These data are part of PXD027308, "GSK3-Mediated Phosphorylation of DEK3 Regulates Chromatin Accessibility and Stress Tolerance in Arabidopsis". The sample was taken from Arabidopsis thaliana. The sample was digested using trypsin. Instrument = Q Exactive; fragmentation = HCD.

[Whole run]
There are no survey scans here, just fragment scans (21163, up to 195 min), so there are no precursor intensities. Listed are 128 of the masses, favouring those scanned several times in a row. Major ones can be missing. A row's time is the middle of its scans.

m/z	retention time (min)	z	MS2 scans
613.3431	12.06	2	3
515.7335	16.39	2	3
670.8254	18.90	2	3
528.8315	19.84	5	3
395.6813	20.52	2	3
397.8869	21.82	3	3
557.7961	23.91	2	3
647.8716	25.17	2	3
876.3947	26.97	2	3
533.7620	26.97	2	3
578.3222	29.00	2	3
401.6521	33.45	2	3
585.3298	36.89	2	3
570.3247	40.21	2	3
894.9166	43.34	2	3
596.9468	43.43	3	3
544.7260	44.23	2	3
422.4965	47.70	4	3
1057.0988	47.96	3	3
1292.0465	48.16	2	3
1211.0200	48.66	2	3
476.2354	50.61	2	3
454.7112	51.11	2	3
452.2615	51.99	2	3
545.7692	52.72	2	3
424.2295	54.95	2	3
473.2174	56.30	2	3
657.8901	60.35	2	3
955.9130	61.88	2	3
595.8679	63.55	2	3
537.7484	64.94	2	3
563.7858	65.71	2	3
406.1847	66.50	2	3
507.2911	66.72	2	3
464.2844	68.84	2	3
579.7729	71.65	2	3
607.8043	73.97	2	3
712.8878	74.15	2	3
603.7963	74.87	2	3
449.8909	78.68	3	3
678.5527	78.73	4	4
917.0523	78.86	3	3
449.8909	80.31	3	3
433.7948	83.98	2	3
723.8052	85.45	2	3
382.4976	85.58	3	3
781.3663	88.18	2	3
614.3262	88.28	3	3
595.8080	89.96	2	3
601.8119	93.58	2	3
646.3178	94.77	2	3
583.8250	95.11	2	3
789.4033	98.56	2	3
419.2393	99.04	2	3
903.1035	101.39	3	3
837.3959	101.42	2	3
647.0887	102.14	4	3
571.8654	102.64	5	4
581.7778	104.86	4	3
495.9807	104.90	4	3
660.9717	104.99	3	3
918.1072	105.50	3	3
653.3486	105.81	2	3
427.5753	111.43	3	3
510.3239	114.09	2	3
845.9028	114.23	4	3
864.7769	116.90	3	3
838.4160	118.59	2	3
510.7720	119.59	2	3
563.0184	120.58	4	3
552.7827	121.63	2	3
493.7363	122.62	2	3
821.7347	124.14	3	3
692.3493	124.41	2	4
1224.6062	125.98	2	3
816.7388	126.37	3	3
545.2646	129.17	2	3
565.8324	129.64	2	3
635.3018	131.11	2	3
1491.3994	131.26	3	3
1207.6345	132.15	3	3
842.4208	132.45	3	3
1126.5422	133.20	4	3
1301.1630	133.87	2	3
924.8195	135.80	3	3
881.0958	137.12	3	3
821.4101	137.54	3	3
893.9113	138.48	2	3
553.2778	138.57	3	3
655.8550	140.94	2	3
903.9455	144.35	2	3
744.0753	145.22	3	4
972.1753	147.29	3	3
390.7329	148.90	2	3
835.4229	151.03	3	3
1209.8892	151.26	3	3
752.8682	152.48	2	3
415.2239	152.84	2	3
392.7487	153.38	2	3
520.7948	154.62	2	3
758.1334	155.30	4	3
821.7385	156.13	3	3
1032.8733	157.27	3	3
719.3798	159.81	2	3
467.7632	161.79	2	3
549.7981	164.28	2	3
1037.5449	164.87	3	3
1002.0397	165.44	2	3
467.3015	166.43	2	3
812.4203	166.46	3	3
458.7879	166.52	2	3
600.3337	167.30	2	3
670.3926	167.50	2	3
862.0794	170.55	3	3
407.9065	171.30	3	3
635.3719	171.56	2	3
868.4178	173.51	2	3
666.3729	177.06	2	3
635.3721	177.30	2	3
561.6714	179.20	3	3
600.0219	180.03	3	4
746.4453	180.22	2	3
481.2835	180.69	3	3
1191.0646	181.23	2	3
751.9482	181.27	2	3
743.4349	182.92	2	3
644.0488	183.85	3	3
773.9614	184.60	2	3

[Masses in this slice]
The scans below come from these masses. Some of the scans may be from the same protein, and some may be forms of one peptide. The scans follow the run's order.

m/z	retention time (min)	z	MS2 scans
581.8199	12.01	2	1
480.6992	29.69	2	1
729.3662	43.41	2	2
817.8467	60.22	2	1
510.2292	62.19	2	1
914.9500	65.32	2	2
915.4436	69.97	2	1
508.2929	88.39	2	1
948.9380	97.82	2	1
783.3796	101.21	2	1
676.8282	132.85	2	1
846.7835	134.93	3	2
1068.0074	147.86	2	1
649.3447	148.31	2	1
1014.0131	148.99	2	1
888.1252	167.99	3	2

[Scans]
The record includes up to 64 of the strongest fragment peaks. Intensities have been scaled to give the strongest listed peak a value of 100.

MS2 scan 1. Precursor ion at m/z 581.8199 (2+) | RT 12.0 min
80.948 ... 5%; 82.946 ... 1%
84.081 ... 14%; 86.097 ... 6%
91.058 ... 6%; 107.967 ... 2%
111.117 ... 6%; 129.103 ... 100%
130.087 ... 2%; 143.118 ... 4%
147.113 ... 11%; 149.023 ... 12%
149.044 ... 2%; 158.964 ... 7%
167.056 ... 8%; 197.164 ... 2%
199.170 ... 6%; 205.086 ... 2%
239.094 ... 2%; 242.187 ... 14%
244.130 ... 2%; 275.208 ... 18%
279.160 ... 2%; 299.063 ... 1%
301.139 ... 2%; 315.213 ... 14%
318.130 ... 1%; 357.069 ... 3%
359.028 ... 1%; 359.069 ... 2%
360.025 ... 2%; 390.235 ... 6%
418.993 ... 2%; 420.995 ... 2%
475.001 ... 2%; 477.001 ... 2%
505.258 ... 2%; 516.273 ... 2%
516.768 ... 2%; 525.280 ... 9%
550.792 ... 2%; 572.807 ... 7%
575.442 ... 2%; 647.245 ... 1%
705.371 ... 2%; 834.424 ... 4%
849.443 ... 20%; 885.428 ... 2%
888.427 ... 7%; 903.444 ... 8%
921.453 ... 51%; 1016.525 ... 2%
Proposed sequence: LKSETVDDKK [firm, 99%]
Source protein: Sister chromatid cohesion protein PDS5 homolog A (PDS5A, B6EUB3)
Matched peaks: 129.103: y(1)-H2O | 921.453: y(8) | 275.208: y(2) | 84.081: K-NH3 immonium | 242.187: b(2) | 147.113: y(1) | 525.280: y(9) 2+ | 903.444: y(8)-H2O | 888.427: b(8) | 572.807: precursor-H2O 2+ | 390.235: y(3) | 86.097: L/I immonium | 834.424: y(7) | 705.371: y(6) | 516.273: y(9)-H2O 2+ | 1016.525: b(9) | 505.258: y(4) | 130.087: y(1)-NH3 | 516.768: y(9)-NH3 2+ | 318.130: internal SET

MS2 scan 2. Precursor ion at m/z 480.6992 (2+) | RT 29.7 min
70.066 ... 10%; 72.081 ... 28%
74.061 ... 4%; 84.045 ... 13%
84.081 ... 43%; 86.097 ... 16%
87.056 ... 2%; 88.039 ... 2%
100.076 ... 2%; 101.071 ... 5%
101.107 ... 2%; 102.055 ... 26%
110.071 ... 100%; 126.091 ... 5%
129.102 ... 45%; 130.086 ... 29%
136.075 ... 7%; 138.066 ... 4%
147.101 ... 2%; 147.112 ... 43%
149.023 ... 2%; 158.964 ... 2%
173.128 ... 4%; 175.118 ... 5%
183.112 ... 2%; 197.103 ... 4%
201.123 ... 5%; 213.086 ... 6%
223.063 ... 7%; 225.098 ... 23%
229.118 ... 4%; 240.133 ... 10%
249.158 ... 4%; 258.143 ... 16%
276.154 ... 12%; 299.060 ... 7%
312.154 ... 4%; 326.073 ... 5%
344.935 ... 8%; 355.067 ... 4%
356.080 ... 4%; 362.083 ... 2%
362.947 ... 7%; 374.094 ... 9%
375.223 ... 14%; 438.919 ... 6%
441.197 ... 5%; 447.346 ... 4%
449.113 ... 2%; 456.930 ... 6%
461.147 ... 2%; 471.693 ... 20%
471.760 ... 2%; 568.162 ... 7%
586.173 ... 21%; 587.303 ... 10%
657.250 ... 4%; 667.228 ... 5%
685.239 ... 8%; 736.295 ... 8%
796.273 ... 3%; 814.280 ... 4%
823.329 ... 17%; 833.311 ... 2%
Proposed sequence: HSC[+45.9877]PDVEK [good, 90%]
Source protein: Sister chromatid cohesion protein PDS5 homolog A (PDS5A, B6EUB3)
Matched peaks: 110.071: H immonium | 129.102: y(1)-H2O | 147.112: y(1) | 84.081: K-NH3 immonium | 130.086: y(1)-NH3 | 72.081: V immonium | 102.055: E immonium | 225.098: b(2) | 586.173: b(5) | 471.693: precursor-H2O 2+ | 823.329: y(7) | 258.143: y(2)-H2O | 375.223: y(3) | 84.045: E-H2O immonium | 276.154: y(2) | 70.066: P immonium | 587.303: y(5) | 374.094: b(3) | 736.295: y(6) | 685.239: b(6) | 568.162: b(5)-H2O | 213.086: internal PD | 667.228: b(6)-H2O | 441.197: internal PDVE | 201.123: internal VE-CO | 197.103: a(2) | 657.250: a(6) | 229.118: internal VE | 356.080: b(3)-H2O | 814.280: b(7) | 312.154: internal PDV | 796.273: b(7)-H2O | 461.147: internal C[+45.9877]PDV | 101.107: K immonium | 449.113: internal SC[+45.9877]PD | 362.083: internal C[+45.9877]PD | 88.039: D immonium

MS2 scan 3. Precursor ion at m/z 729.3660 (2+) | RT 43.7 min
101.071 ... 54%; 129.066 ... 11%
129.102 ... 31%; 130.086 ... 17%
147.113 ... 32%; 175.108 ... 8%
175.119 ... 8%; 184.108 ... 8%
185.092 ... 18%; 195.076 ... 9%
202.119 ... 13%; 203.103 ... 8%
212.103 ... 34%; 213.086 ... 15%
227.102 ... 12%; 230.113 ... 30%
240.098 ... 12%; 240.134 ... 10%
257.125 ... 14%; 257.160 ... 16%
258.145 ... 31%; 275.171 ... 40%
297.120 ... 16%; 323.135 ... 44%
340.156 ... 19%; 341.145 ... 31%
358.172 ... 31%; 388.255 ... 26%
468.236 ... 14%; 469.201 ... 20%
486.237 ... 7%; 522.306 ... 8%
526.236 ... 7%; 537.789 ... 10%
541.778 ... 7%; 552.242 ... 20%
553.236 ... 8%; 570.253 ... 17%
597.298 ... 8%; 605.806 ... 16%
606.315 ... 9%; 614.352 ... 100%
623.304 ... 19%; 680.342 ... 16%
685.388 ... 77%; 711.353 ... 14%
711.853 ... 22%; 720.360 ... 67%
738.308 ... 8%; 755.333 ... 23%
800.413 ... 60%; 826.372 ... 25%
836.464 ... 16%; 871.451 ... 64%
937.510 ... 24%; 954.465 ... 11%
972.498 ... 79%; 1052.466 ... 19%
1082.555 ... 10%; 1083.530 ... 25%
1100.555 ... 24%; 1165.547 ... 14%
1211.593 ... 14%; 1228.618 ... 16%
Proposed sequence: QTQQTADAPEIQK [firm, 99%]
Source protein: Sister chromatid cohesion protein PDS5 homolog A (PDS5A, B6EUB3)
Matched peaks: 614.352: y(5) | 972.498: y(9) | 685.388: y(6) | 720.360: precursor-H2O 2+ | 871.451: y(8) | 800.413: y(7) | 101.071: a(1) | 275.171: y(2) | 212.103: b(2)-H2O | 147.113: y(1) | 358.172: b(3) | 341.145: b(3)-NH3 | 258.145: y(2)-NH3 | 129.102: y(1)-H2O | 230.113: b(2) | 388.255: y(3) | 826.372: b(8)-H2O | 1083.530: y(10)-NH3 | 1100.555: y(10) | 755.333: b(7)-H2O | 469.201: b(4)-NH3 | 1052.466: b(10)-H2O | 570.253: b(5)-NH3 | 130.086: y(1)-NH3 | 605.806: y(11)-H2O 2+ | 257.160: y(2)-H2O | 1228.618: y(11) | 213.086: b(2)-NH3 | 1211.593: y(11)-NH3 | 1165.547: b(11)-H2O | 257.125: internal QQ | 202.119: a(2) | 227.102: internal PE | 1082.555: y(10)-H2O | 541.778: y(10)-H2O 2+

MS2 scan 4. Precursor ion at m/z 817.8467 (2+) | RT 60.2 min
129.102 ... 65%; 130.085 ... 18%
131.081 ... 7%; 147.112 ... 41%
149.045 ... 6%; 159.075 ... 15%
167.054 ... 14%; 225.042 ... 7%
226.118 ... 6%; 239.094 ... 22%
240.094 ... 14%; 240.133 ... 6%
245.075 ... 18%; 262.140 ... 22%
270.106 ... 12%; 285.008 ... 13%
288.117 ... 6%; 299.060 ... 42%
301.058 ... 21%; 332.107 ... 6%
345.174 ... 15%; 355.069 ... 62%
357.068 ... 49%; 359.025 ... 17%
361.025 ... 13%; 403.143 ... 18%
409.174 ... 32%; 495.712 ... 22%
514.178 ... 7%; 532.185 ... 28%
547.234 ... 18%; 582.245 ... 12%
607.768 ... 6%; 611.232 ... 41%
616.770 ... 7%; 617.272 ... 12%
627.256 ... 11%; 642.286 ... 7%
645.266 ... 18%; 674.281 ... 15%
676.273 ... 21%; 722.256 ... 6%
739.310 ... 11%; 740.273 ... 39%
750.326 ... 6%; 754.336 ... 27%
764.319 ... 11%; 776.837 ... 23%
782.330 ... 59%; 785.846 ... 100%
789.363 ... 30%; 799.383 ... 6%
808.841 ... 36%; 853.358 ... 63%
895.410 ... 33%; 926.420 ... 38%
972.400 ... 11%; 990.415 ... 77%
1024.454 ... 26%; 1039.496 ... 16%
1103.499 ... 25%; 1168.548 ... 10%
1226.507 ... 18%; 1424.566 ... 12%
Proposed sequence: ASEDELHLESDM[Oxidation]DK [firm, 99%]
Source protein: Sister chromatid cohesion protein PDS5 homolog A (PDS5A, B6EUB3)
Matched peaks: 785.846: precursor-CH4SO 2+ | 990.415: y(8) | 129.102: y(1)-H2O | 853.358: y(7) | 782.330: b(7) | 611.232: y(5) | 147.112: y(1) | 740.273: y(6) | 926.420: y(8)-CH4SO | 808.841: precursor-H2O 2+ | 895.410: b(8) | 409.174: y(3) | 789.363: y(7)-CH4SO | 532.185: b(5) | 754.336: a(7) | 1024.454: b(9) | 1103.499: y(9) | 262.140: y(2) | 495.712: y(8) 2+ | 676.273: y(6)-CH4SO | 403.143: b(4) | 645.266: b(6) | 130.085: y(1)-NH3 | 1226.507: b(11) | 547.234: b(10)-H2O 2+ | 245.075: internal ED | 1039.496: y(9)-CH4SO | 674.281: y(11) 2+ | 159.075: b(2) | 345.174: y(3)-CH4SO | 617.272: a(6) | 1424.566: b(13)-CH4SO | 270.106: b(3)-H2O | 764.319: b(7)-H2O | 627.256: b(6)-H2O | 972.400: y(8)-H2O | 1168.548: y(10)-CH4SO | 131.081: a(2) | 642.286: y(11)-CH4SO 2+ | 514.178: b(5)-H2O | 616.770: y(10) 2+ | 722.256: y(6)-H2O | 607.768: y(10)-H2O 2+ | 332.107: internal SED | 288.117: b(3)

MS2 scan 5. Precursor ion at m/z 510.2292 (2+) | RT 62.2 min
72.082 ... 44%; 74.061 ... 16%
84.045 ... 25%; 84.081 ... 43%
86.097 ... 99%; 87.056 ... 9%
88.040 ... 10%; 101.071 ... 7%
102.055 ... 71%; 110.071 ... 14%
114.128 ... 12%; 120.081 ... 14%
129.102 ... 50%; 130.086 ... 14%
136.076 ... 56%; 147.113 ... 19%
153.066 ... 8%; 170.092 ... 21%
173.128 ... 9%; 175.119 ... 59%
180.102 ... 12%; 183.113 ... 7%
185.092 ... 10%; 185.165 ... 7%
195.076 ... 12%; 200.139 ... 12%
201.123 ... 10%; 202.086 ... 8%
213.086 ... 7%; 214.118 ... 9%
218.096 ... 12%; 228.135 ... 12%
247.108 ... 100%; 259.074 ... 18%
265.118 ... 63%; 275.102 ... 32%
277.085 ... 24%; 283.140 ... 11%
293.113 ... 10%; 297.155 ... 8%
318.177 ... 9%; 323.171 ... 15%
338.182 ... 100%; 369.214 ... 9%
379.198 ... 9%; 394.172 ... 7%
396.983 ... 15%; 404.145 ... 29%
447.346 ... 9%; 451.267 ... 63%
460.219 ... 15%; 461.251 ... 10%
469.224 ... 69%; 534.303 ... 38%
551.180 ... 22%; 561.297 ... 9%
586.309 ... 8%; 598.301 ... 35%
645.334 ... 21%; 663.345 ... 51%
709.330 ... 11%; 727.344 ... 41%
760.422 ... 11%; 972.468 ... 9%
Proposed sequence: EYEM[Oxidation]IYR [firm, 99%]
Source protein: Sister chromatid cohesion protein PDS5 homolog A (PDS5A, B6EUB3)
Matched peaks: 338.182: y(2) | 86.097: L/I immonium | 102.055: a(1) | 451.267: y(3) | 265.118: a(2) | 175.119: y(1) | 136.076: Y immonium | 663.345: y(5)-CH4SO | 727.344: y(5) | 534.303: y(4)-CH4SO | 598.301: y(4) | 275.102: b(2)-H2O | 404.145: b(3)-H2O | 84.045: E-H2O immonium | 277.085: internal EM[Oxidation] | 551.180: b(4)-H2O | 259.074: internal EM[Oxidation]-H2O | 709.330: y(5)-H2O | 293.113: b(2)

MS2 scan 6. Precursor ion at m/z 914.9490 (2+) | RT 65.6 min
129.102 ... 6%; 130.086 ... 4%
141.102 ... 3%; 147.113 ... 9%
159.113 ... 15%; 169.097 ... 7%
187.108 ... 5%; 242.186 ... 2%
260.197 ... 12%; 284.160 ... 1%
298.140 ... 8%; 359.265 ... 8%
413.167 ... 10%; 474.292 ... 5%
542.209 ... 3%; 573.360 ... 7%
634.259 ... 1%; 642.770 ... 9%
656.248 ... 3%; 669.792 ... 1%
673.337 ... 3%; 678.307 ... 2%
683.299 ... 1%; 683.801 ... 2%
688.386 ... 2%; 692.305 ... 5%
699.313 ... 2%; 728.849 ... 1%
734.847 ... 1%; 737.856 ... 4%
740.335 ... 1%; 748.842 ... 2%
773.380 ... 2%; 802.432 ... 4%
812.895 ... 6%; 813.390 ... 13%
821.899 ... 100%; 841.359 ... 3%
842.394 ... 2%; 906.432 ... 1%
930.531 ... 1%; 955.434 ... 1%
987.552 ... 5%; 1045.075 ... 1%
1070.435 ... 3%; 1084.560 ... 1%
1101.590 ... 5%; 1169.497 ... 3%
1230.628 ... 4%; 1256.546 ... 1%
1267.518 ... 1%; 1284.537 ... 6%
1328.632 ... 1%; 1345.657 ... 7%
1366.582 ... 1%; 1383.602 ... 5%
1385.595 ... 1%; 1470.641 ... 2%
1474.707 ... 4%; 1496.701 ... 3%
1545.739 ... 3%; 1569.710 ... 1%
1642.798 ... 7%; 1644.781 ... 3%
Proposed sequence: SVPAEDENGKNDVDVLK [firm, 99%]
Source protein: Sister chromatid cohesion protein PDS5 homolog A (PDS5A, B6EUB3)
Matched peaks: 821.899: y(15) 2+ | 159.113: a(2) | 813.390: y(15)-NH3 2+ | 260.197: y(2) | 413.167: internal PAED | 147.113: y(1) | 359.265: y(3) | 298.140: internal PAE | 169.097: b(2)-H2O | 1345.657: y(12) | 1642.798: y(15) | 573.360: y(5) | 812.895: y(15)-H2O 2+ | 129.102: y(1)-H2O | 1101.590: y(10) | 187.108: b(2) | 474.292: y(4) | 987.552: y(9) | 1230.628: y(11) | 802.432: y(7) | 737.856: y(13) 2+ | 1474.707: y(13) | 130.086: y(1)-NH3 | 542.209: internal PAEDE | 1545.739: y(14) | 656.248: internal PAEDEN | 673.337: y(12) 2+ | 678.307: b(13) 2+ | 1470.641: b(14) | 773.380: y(14) 2+ | 242.186: y(2)-H2O | 688.386: y(6) | 728.849: y(13)-H2O 2+ | 1256.546: b(12) | 284.160: b(3) | 1328.632: y(12)-NH3 | 1569.710: b(15) | 906.432: precursor-NH3 2+ | 669.792: b(13)-NH3 2+ | 930.531: y(8) | 1084.560: y(10)-NH3

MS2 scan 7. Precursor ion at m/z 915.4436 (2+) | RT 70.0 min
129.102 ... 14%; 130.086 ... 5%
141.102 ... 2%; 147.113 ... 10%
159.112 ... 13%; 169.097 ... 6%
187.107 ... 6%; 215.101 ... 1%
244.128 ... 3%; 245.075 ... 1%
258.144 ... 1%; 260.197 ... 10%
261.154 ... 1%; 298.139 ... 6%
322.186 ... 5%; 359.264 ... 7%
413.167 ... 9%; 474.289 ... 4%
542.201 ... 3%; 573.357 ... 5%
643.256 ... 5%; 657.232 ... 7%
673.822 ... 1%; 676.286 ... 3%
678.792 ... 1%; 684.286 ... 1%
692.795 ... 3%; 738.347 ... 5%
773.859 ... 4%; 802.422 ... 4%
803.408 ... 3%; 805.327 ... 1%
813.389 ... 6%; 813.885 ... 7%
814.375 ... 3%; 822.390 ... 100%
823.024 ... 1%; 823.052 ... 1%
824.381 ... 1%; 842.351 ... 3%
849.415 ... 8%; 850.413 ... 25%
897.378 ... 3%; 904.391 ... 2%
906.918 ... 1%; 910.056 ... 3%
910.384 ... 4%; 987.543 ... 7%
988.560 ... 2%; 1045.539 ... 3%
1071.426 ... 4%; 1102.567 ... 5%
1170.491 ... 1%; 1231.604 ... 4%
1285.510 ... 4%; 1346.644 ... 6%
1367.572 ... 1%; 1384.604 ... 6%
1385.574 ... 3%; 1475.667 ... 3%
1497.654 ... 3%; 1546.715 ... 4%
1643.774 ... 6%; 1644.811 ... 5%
Against scan 6, this peptide measures about 0.99 Da heavier. Shared peaks include that scan's b(2), y(1), y(2), y(3), y(4), y(5), y(7) and y(9). Moved by the same mass, divided by the ion's charge: scan 6's b(13) 2+ to 678.792, y(10) to 1102.567, y(11) to 1231.604, y(12) to 1346.644, y(12) 2+ to 673.822.
Proposed sequence: SVPAEDEN[Deamidated]GKNDVDVLK [good, 95%]
Source protein: Sister chromatid cohesion protein PDS5 homolog A (PDS5A, B6EUB3)
Matched peaks: 822.390: y(15) 2+ | 129.102: y(1)-H2O | 159.112: a(2) | 147.113: y(1) | 260.197: y(2) | 413.167: internal PAED | 657.232: internal PAEDEN[Deamidated] | 987.543: y(9) | 359.264: y(3) | 813.885: y(15)-NH3 2+ | 298.139: internal PAE | 1346.644: y(12) | 169.097: b(2)-H2O | 1643.774: y(15) | 813.389: y(15)-H2O 2+ | 187.107: b(2) | 1102.567: y(10) | 738.347: y(13) 2+ | 130.086: y(1)-NH3 | 573.357: y(5) | 802.422: y(7) | 474.289: y(4) | 773.859: y(14) 2+ | 1546.715: y(14) | 1231.604: y(11) | 1475.667: y(13) | 673.822: y(12) 2+ | 678.792: b(13) 2+ | 906.918: precursor-NH3 2+ | 215.101: internal DV | 245.075: internal ED

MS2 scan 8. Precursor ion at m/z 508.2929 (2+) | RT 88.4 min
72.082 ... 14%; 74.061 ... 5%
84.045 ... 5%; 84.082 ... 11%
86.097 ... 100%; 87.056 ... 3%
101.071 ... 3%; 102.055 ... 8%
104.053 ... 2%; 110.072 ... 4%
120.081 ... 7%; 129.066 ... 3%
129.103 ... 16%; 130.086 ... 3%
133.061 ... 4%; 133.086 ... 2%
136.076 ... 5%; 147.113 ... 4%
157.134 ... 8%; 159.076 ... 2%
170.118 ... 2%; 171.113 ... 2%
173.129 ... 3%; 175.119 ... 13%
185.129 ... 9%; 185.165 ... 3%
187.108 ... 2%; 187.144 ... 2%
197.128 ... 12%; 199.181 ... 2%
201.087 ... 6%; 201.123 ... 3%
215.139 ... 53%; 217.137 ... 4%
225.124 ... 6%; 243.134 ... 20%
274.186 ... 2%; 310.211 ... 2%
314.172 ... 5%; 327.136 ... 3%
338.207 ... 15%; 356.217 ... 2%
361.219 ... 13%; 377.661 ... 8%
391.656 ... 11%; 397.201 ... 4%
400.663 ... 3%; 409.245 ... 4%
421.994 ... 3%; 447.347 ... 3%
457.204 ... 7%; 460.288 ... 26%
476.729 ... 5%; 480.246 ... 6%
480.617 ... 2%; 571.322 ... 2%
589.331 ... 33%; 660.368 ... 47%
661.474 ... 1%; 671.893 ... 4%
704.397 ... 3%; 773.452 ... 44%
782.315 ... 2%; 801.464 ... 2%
Proposed sequence: EILAEVSVR [firm, 99%]
Source protein: Sister chromatid cohesion protein PDS5 homolog A (PDS5A, B6EUB3)
Matched peaks: 86.097: L/I immonium | 215.139: a(2) | 660.368: y(6) | 773.452: y(7) | 589.331: y(5) | 460.288: y(4) | 243.134: b(2) | 338.207: b(3)-H2O | 72.082: V immonium | 175.119: y(1) | 361.219: y(3) | 185.129: internal LA | 102.055: a(1) | 157.134: internal LA-CO | 225.124: b(2)-H2O | 201.087: internal AE | 314.172: internal LAE | 84.045: E-H2O immonium | 409.245: b(4)-H2O | 356.217: b(3) | 274.186: y(2) | 187.108: internal VS | 571.322: y(5)-H2O

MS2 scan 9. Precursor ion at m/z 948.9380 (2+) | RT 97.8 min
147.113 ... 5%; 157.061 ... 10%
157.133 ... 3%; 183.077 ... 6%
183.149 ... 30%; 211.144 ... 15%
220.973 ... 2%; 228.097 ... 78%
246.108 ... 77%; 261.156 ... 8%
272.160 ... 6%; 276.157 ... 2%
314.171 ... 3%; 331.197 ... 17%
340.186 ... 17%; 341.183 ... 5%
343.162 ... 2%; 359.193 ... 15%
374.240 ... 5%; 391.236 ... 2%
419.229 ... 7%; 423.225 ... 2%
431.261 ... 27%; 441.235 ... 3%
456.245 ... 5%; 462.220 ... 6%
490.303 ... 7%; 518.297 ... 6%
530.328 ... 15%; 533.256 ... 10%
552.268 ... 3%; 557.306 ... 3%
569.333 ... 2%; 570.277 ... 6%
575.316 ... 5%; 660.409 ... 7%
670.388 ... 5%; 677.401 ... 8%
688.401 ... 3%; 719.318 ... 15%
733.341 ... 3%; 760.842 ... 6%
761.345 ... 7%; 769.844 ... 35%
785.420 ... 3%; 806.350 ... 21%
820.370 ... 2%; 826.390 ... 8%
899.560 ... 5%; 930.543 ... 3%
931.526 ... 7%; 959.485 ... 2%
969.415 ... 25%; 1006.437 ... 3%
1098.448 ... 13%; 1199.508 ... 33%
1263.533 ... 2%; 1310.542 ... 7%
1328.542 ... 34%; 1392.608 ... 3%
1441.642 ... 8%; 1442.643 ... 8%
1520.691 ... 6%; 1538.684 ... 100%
Proposed sequence: SSALPIETEYSGEAGEEK [firm, 99%]
Source protein: a variant or close relative of Sister chromatid cohesion protein PDS5 homolog A (PDS5A, B6EUB3)
Matched peaks: 1538.684: y(14) | 228.097: b(3)-H2O | 246.108: b(3) | 769.844: y(14) 2+ | 1328.542: y(12) | 1199.508: y(11) | 183.149: internal LP-CO | 969.415: y(9) | 806.350: y(8) | 331.197: a(4) | 340.186: internal PIE | 211.144: internal LP | 359.193: b(4) | 719.318: y(7) | 1098.448: y(10) | 157.061: b(2)-H2O | 533.256: y(5) | 1442.643: y(13) 13C | 826.390: y(15) 2+ | 1441.642: y(13) | 1310.542: y(12)-H2O | 761.345: y(14)-H2O 2+ 13C | 462.220: y(4) | 570.277: internal PIETE | 272.160: internal SAL | 760.842: y(14)-H2O 2+ | 1520.691: y(14)-H2O | 456.245: b(5) | 341.183: b(4)-H2O | 147.113: y(1) | 733.341: internal PIETEY | 441.235: internal PIET | 569.333: b(6) | 276.157: y(2)

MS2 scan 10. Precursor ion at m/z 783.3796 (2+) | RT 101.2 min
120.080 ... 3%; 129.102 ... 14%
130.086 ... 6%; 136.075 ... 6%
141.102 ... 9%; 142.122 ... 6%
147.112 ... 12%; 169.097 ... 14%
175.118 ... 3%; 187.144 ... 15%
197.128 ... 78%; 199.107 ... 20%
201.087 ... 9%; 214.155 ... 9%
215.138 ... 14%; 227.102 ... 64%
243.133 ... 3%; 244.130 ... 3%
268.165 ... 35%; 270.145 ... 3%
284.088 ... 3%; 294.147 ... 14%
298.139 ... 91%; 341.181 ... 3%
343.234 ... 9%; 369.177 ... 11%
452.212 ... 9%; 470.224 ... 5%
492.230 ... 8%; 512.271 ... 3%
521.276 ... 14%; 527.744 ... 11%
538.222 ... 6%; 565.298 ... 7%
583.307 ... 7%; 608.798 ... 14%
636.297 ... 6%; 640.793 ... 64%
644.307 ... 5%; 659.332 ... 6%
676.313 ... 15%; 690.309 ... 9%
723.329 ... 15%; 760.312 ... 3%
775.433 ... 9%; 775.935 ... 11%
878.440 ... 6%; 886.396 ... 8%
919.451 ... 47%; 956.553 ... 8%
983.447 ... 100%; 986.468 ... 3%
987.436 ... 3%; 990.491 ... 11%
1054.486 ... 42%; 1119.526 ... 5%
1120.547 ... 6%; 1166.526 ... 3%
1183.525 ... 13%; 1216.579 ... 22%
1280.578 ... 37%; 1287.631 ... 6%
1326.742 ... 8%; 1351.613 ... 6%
Proposed sequence: ITAPEAPYSDNIM[Oxidation]K [firm, 99%]
Source protein: Sister chromatid cohesion protein PDS5 homolog A (PDS5A, B6EUB3)
Matched peaks: 983.447: y(8) | 298.139: internal APE | 197.128: b(2)-H2O | 227.102: internal PE | 640.793: y(11) 2+ | 919.451: y(8)-CH4SO | 1054.486: y(9) | 1280.578: y(11) | 268.165: b(3)-H2O | 1216.579: y(11)-CH4SO | 199.107: internal PE-CO | 676.313: y(12) 2+ | 723.329: y(6) | 187.144: a(2) | 608.798: y(11)-CH4SO 2+ | 215.138: b(2) | 169.097: internal AP | 294.147: y(2) | 521.276: y(4) | 129.102: y(1)-H2O | 1183.525: y(10) | 147.112: y(1) | 990.491: y(9)-CH4SO | 369.177: internal APEA | 527.744: y(9) 2+ | 690.309: internal PYSDNI | 201.087: internal EA | 141.102: internal AP-CO | 343.234: y(3)-CH4SO | 492.230: y(8) 2+ | 886.396: y(7) | 565.298: b(6)-H2O | 583.307: b(6) | 659.332: y(6)-CH4SO | 636.297: y(5) | 136.075: Y immonium | 1351.613: y(12) | 130.086: y(1)-NH3 | 1119.526: y(10)-CH4SO | 270.145: internal TAP | 512.271: b(5)

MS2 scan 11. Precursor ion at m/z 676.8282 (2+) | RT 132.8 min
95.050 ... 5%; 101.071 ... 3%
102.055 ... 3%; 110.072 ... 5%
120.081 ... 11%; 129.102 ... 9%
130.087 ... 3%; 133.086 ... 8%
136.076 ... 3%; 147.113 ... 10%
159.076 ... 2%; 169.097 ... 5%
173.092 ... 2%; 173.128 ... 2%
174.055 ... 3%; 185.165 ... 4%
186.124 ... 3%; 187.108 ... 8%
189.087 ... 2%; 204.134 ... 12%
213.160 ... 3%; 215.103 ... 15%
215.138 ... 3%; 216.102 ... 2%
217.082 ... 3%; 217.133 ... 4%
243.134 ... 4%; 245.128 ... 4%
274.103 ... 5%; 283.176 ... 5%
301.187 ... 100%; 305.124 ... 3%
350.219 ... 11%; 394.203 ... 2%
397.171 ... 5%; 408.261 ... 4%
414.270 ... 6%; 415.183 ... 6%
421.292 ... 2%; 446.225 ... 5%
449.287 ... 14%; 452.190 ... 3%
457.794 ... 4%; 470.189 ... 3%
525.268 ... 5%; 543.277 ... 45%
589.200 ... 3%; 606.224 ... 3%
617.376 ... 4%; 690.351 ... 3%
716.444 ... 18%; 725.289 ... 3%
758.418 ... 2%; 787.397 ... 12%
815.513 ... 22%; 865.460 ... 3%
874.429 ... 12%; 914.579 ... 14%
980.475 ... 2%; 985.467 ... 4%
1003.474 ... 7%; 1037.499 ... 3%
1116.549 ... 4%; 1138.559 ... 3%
Proposed sequence: VDTGDFNW[Trp->Kynurenin]IPGK [good, 85%]
Source protein: Sister chromatid cohesion protein PDS5 homolog A (PDS5A, B6EUB3)
Matched peaks: 301.187: y(3) | 215.103: b(2) | 204.134: y(2) | 120.081: F immonium | 147.113: y(1) | 129.102: y(1)-H2O | 187.108: a(2) | 414.270: y(4) | 283.176: y(3)-H2O | 274.103: internal DTG | 130.087: y(1)-NH3 | 1138.559: y(10) | 865.460: y(7) | 1037.499: y(9) | 452.190: internal FNW[Trp->Kynurenin] | 186.124: y(2)-H2O | 470.189: b(5)-H2O | 980.475: y(8)

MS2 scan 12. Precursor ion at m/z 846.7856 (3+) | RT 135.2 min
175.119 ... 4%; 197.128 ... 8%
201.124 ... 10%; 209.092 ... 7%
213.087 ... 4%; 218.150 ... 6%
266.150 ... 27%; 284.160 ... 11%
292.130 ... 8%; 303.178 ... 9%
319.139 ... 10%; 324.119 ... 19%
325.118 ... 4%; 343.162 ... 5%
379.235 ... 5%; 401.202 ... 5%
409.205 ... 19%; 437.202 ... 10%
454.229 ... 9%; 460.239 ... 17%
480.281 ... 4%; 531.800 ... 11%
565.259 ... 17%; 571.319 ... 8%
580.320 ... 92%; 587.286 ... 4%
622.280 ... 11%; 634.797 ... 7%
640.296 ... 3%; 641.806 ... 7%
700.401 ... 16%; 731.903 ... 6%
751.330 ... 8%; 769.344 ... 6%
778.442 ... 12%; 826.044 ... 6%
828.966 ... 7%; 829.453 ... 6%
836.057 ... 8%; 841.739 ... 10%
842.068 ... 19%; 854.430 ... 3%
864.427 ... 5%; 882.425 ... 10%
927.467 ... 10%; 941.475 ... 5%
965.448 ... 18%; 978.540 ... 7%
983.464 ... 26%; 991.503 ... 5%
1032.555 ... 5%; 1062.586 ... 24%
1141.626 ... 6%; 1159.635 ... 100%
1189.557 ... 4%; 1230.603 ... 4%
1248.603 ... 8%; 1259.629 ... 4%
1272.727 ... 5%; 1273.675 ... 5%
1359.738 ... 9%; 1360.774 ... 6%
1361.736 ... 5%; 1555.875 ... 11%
Proposed sequence: EPDLQGEITPVSLPPTLYKPSEK [good, 90%]
Source protein: Sister chromatid cohesion protein PDS5 homolog A (PDS5A, B6EUB3)
Matched peaks: 1159.635: y(10) | 580.320: y(10) 2+ | 266.150: internal PVS-H2O | 983.464: b(9) | 1062.586: y(9) | 324.119: b(3)-H2O | 965.448: b(9)-H2O | 565.259: b(5)-H2O | 460.239: y(4) | 700.401: internal PPTLYK | 778.442: y(14) 2+ | 1555.875: y(14) | 622.280: b(6)-H2O | 531.800: y(9) 2+ | 284.160: internal PVS | 882.425: b(8) | 201.124: internal SL | 437.202: b(4)-H2O | 454.229: internal PDLQ | 1359.738: y(12) | 751.330: b(7)-H2O | 1248.603: b(12)-H2O | 197.128: internal PV | 571.319: y(5)-NH3 | 828.966: y(15) 2+ | 209.092: b(2)-H2O | 978.540: y(18) 2+ | 769.344: b(7) | 1141.626: y(10)-H2O | 401.202: internal GEIT | 864.427: b(8)-H2O | 1272.727: y(11) | 213.087: internal PD | 640.296: b(6) | 854.430: a(8)

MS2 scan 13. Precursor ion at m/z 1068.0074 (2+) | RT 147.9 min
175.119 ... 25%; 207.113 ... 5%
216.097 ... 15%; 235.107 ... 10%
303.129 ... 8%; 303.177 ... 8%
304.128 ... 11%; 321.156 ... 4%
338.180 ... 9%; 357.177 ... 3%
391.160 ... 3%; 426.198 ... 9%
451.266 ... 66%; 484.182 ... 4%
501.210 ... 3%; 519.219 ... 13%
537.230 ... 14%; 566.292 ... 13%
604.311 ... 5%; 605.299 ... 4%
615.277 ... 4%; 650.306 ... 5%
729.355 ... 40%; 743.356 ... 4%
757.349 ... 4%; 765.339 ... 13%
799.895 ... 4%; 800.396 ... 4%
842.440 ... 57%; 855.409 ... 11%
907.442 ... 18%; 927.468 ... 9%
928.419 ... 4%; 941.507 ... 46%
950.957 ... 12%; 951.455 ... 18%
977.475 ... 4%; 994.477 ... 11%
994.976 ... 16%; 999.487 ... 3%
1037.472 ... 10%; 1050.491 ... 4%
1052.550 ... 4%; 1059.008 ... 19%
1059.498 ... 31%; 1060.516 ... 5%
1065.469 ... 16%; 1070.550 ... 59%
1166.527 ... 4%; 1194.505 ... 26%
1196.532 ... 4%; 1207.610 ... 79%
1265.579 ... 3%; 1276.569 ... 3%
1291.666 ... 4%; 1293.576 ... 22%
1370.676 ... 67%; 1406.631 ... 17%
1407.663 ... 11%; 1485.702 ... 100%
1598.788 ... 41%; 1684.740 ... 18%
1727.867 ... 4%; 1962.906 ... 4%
Proposed sequence: FSSSQIDYHEVIYDLYR [firm, 99%]
Source protein: Sister chromatid cohesion protein PDS5 homolog A (PDS5A, B6EUB3)
Matched peaks: 1485.702: y(11) | 1207.610: y(9) | 1370.676: y(10) | 451.266: y(3) | 1070.550: y(8) | 842.440: y(6) | 941.507: y(7) | 1598.788: y(12) | 729.355: y(5) | 1059.498: precursor-NH3 2+ | 1194.505: b(10) | 175.119: y(1) | 1293.576: b(11) | 1059.008: precursor-H2O 2+ | 951.455: y(15) 2+ 13C | 1684.740: b(14) | 907.442: y(14) 2+ | 1065.469: b(9) | 994.976: y(16) 2+ 13C | 216.097: internal SQ | 537.230: b(5) | 765.339: b(7) | 519.219: b(5)-H2O | 566.292: y(4) | 950.957: y(15) 2+ | 994.477: y(16) 2+ | 304.128: b(3)-H2O | 855.409: y(13)-NH3 2+ | 235.107: b(2) | 1037.472: a(9) | 338.180: y(2) | 303.129: internal SSQ | 604.311: y(9) 2+ | 650.306: b(6) | 207.113: a(2) | 743.356: y(11) 2+ | 800.396: y(12) 2+ 13C | 1052.550: y(8)-H2O | 799.895: y(12) 2+ | 321.156: y(2)-NH3 | 357.177: internal QID | 391.160: b(4)-H2O | 1265.579: a(11)

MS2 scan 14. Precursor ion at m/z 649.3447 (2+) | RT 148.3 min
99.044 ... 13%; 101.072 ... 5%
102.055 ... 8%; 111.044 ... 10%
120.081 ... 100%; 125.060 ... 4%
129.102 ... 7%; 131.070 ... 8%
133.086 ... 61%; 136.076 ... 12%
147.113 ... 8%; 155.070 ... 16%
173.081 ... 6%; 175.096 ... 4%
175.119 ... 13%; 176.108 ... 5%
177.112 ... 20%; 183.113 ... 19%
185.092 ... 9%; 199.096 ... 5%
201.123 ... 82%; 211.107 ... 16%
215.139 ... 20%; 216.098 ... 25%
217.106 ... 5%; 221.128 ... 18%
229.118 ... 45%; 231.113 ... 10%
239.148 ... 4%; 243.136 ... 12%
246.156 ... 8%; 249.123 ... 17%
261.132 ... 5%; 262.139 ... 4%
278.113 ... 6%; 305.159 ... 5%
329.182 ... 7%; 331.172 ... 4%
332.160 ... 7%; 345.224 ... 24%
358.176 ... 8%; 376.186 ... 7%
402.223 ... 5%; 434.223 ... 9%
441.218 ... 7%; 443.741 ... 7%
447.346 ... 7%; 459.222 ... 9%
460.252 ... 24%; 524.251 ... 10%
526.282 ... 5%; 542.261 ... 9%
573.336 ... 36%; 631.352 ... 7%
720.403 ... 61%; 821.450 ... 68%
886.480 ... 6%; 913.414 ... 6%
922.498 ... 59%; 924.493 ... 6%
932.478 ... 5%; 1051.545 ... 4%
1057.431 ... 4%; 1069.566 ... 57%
Proposed sequence: EVFTTFLDVAR [firm, 99%]
Source protein: Sister chromatid cohesion protein PDS5 homolog A (PDS5A, B6EUB3)
Matched peaks: 120.081: F immonium | 201.123: a(2) | 821.450: y(7) | 720.403: y(6) | 922.498: y(8) | 1069.566: y(9) | 229.118: b(2) | 573.336: y(5) | 345.224: y(3) | 460.252: y(4) | 221.128: internal FT-CO | 249.123: internal FT | 211.107: b(2)-H2O | 175.119: y(1) | 231.113: internal FT-H2O | 459.222: b(4)-H2O | 358.176: b(3)-H2O | 102.055: a(1) | 246.156: y(2) | 376.186: b(3) | 526.282: y(9)-H2O 2+ | 402.223: y(7)-H2O 2+

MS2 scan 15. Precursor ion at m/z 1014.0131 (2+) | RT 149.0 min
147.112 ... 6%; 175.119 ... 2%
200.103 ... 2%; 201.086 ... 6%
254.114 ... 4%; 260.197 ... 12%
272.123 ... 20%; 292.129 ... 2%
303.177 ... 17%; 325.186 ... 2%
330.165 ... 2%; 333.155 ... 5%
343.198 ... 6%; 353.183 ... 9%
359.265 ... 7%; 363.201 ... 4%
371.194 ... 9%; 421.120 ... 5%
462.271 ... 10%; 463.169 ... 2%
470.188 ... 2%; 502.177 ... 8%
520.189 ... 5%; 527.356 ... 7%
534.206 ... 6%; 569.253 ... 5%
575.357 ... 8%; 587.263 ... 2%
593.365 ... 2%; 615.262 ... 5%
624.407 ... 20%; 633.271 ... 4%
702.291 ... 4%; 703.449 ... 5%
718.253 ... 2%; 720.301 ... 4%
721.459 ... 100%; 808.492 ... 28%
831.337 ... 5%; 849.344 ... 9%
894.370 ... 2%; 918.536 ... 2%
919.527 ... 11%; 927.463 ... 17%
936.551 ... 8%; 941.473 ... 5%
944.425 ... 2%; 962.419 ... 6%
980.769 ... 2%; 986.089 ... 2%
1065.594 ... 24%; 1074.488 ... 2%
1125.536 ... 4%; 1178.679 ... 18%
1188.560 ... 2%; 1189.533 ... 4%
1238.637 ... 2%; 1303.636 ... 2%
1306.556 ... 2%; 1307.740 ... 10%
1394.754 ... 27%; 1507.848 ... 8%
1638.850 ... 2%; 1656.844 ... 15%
Proposed sequence: EAAVC[+45.9877]LSELEQSPPPAVLK [good, 90%]
Source protein: Sister chromatid cohesion protein PDS5 homolog A (PDS5A, B6EUB3)
Matched peaks: 721.459: y(7) | 808.492: y(8) | 1394.754: y(13) | 1065.594: y(10) | 624.407: y(6) | 272.123: b(3) | 1178.679: y(11) | 1656.844: y(15) | 260.197: y(2) | 919.527: y(9)-NH3 | 462.271: internal PPPAV | 371.194: b(4) | 353.183: b(4)-H2O | 849.344: b(8) | 936.551: y(9) | 502.177: b(5)-H2O | 575.357: internal PPPAVL | 1507.848: y(14) | 527.356: y(5) | 359.265: y(3) | 201.086: b(2) | 343.198: a(4) | 147.112: y(1) | 615.262: b(6)-H2O | 831.337: b(8)-H2O | 520.189: b(5) | 633.271: b(6) | 702.291: b(7)-H2O | 720.301: b(7) | 363.201: internal PPPA | 254.114: b(3)-H2O | 944.425: b(9)-H2O | 1306.556: b(12) | 918.536: y(9)-H2O | 330.165: internal LSE

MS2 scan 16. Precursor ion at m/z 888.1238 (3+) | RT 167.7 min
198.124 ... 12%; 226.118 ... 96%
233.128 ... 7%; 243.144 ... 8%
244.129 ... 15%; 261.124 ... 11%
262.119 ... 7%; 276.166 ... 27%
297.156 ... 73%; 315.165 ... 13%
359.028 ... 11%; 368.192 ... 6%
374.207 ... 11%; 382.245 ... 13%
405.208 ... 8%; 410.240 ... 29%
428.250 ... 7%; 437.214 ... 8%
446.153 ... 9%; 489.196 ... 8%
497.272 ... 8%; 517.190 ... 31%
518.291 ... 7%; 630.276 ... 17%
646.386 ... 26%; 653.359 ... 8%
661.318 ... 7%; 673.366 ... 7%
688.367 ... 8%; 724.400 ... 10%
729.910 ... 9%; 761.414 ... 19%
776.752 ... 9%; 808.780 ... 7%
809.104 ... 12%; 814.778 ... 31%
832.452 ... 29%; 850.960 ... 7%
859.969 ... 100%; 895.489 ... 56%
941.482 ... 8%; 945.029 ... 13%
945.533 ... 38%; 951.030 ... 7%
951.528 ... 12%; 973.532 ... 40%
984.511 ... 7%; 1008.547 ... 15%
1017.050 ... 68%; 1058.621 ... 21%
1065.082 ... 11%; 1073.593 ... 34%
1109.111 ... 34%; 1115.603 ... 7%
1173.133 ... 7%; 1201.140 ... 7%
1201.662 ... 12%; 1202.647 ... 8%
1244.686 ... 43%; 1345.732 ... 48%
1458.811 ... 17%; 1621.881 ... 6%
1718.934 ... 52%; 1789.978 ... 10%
Proposed sequence: C[+45.9877]APQALSGVAPYLTGELLADKLETR [good, 90%]
Source protein: Sister chromatid cohesion protein PDS5 homolog A (PDS5A, B6EUB3)
Matched peaks: 859.969: y(15) 2+ | 226.118: internal PQ | 297.156: internal APQ | 1017.050: y(19) 2+ | 895.489: y(16) 2+ | 1718.934: y(15) | 1345.732: y(12) | 1244.686: y(11) | 973.532: y(18) 2+ | 945.533: y(8) | 1109.111: y(21) 2+ | 1073.593: y(20) 2+ | 814.778: y(23) 3+ | 517.190: b(5) | 832.452: y(7) | 410.240: internal PQAL | 276.166: y(2) | 646.386: y(5) | 1058.621: y(9) | 761.414: y(6) | 630.276: b(6) | 1458.811: y(13) | 244.129: internal DK | 945.029: y(17) 2+ | 315.165: internal ADK | 198.124: internal PQ-CO | 261.124: internal PY | 1065.082: y(20)-NH3 2+ | 374.207: internal PYL | 1789.978: y(16) | 446.153: b(4) | 729.910: y(13) 2+ | 405.208: y(3) | 489.196: a(5) | 497.272: internal PQALS | 233.128: internal PY-CO | 1173.133: y(22) 2+ | 428.250: internal LADK | 518.291: y(4) | 850.960: y(15)-H2O 2+ | 673.366: y(12) 2+ | 661.318: internal PYLTGE | 368.192: internal APQA | 1621.881: y(14)

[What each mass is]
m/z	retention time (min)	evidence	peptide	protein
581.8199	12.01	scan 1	LKSETVDDKK	PDS5A
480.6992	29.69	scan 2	HSC[+45.9877]PDVEK	PDS5A
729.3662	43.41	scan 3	QTQQTADAPEIQK	PDS5A
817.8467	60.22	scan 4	ASEDELHLESDM[Oxidation]DK	PDS5A
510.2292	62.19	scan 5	EYEM[Oxidation]IYR	PDS5A
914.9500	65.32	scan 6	SVPAEDENGKNDVDVLK	PDS5A
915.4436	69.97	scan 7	SVPAEDEN[Deamidated]GKNDVDVLK	PDS5A
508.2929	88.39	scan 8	EILAEVSVR	PDS5A
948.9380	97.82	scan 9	SSALPIETEYSGEAGEEK	a variant or close relative of PDS5A
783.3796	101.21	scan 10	ITAPEAPYSDNIM[Oxidation]K	PDS5A
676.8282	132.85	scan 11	VDTGDFNW[Trp->Kynurenin]IPGK	PDS5A
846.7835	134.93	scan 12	EPDLQGEITPVSLPPTLYKPSEK	PDS5A
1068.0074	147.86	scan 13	FSSSQIDYHEVIYDLYR	PDS5A
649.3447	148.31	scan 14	EVFTTFLDVAR	PDS5A
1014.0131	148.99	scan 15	EAAVC[+45.9877]LSELEQSPPPAVLK	PDS5A
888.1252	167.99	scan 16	C[+45.9877]APQALSGVAPYLTGELLADKLETR	PDS5A

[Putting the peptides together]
- Scans 1, 2, 3, 4, 5, 6, 7, 8, 9, 10, 11, 12, 13, 14, 15 and 16: 15 peptides of Sister chromatid cohesion protein PDS5 homolog A (PDS5A, B6EUB3) or of its close relatives.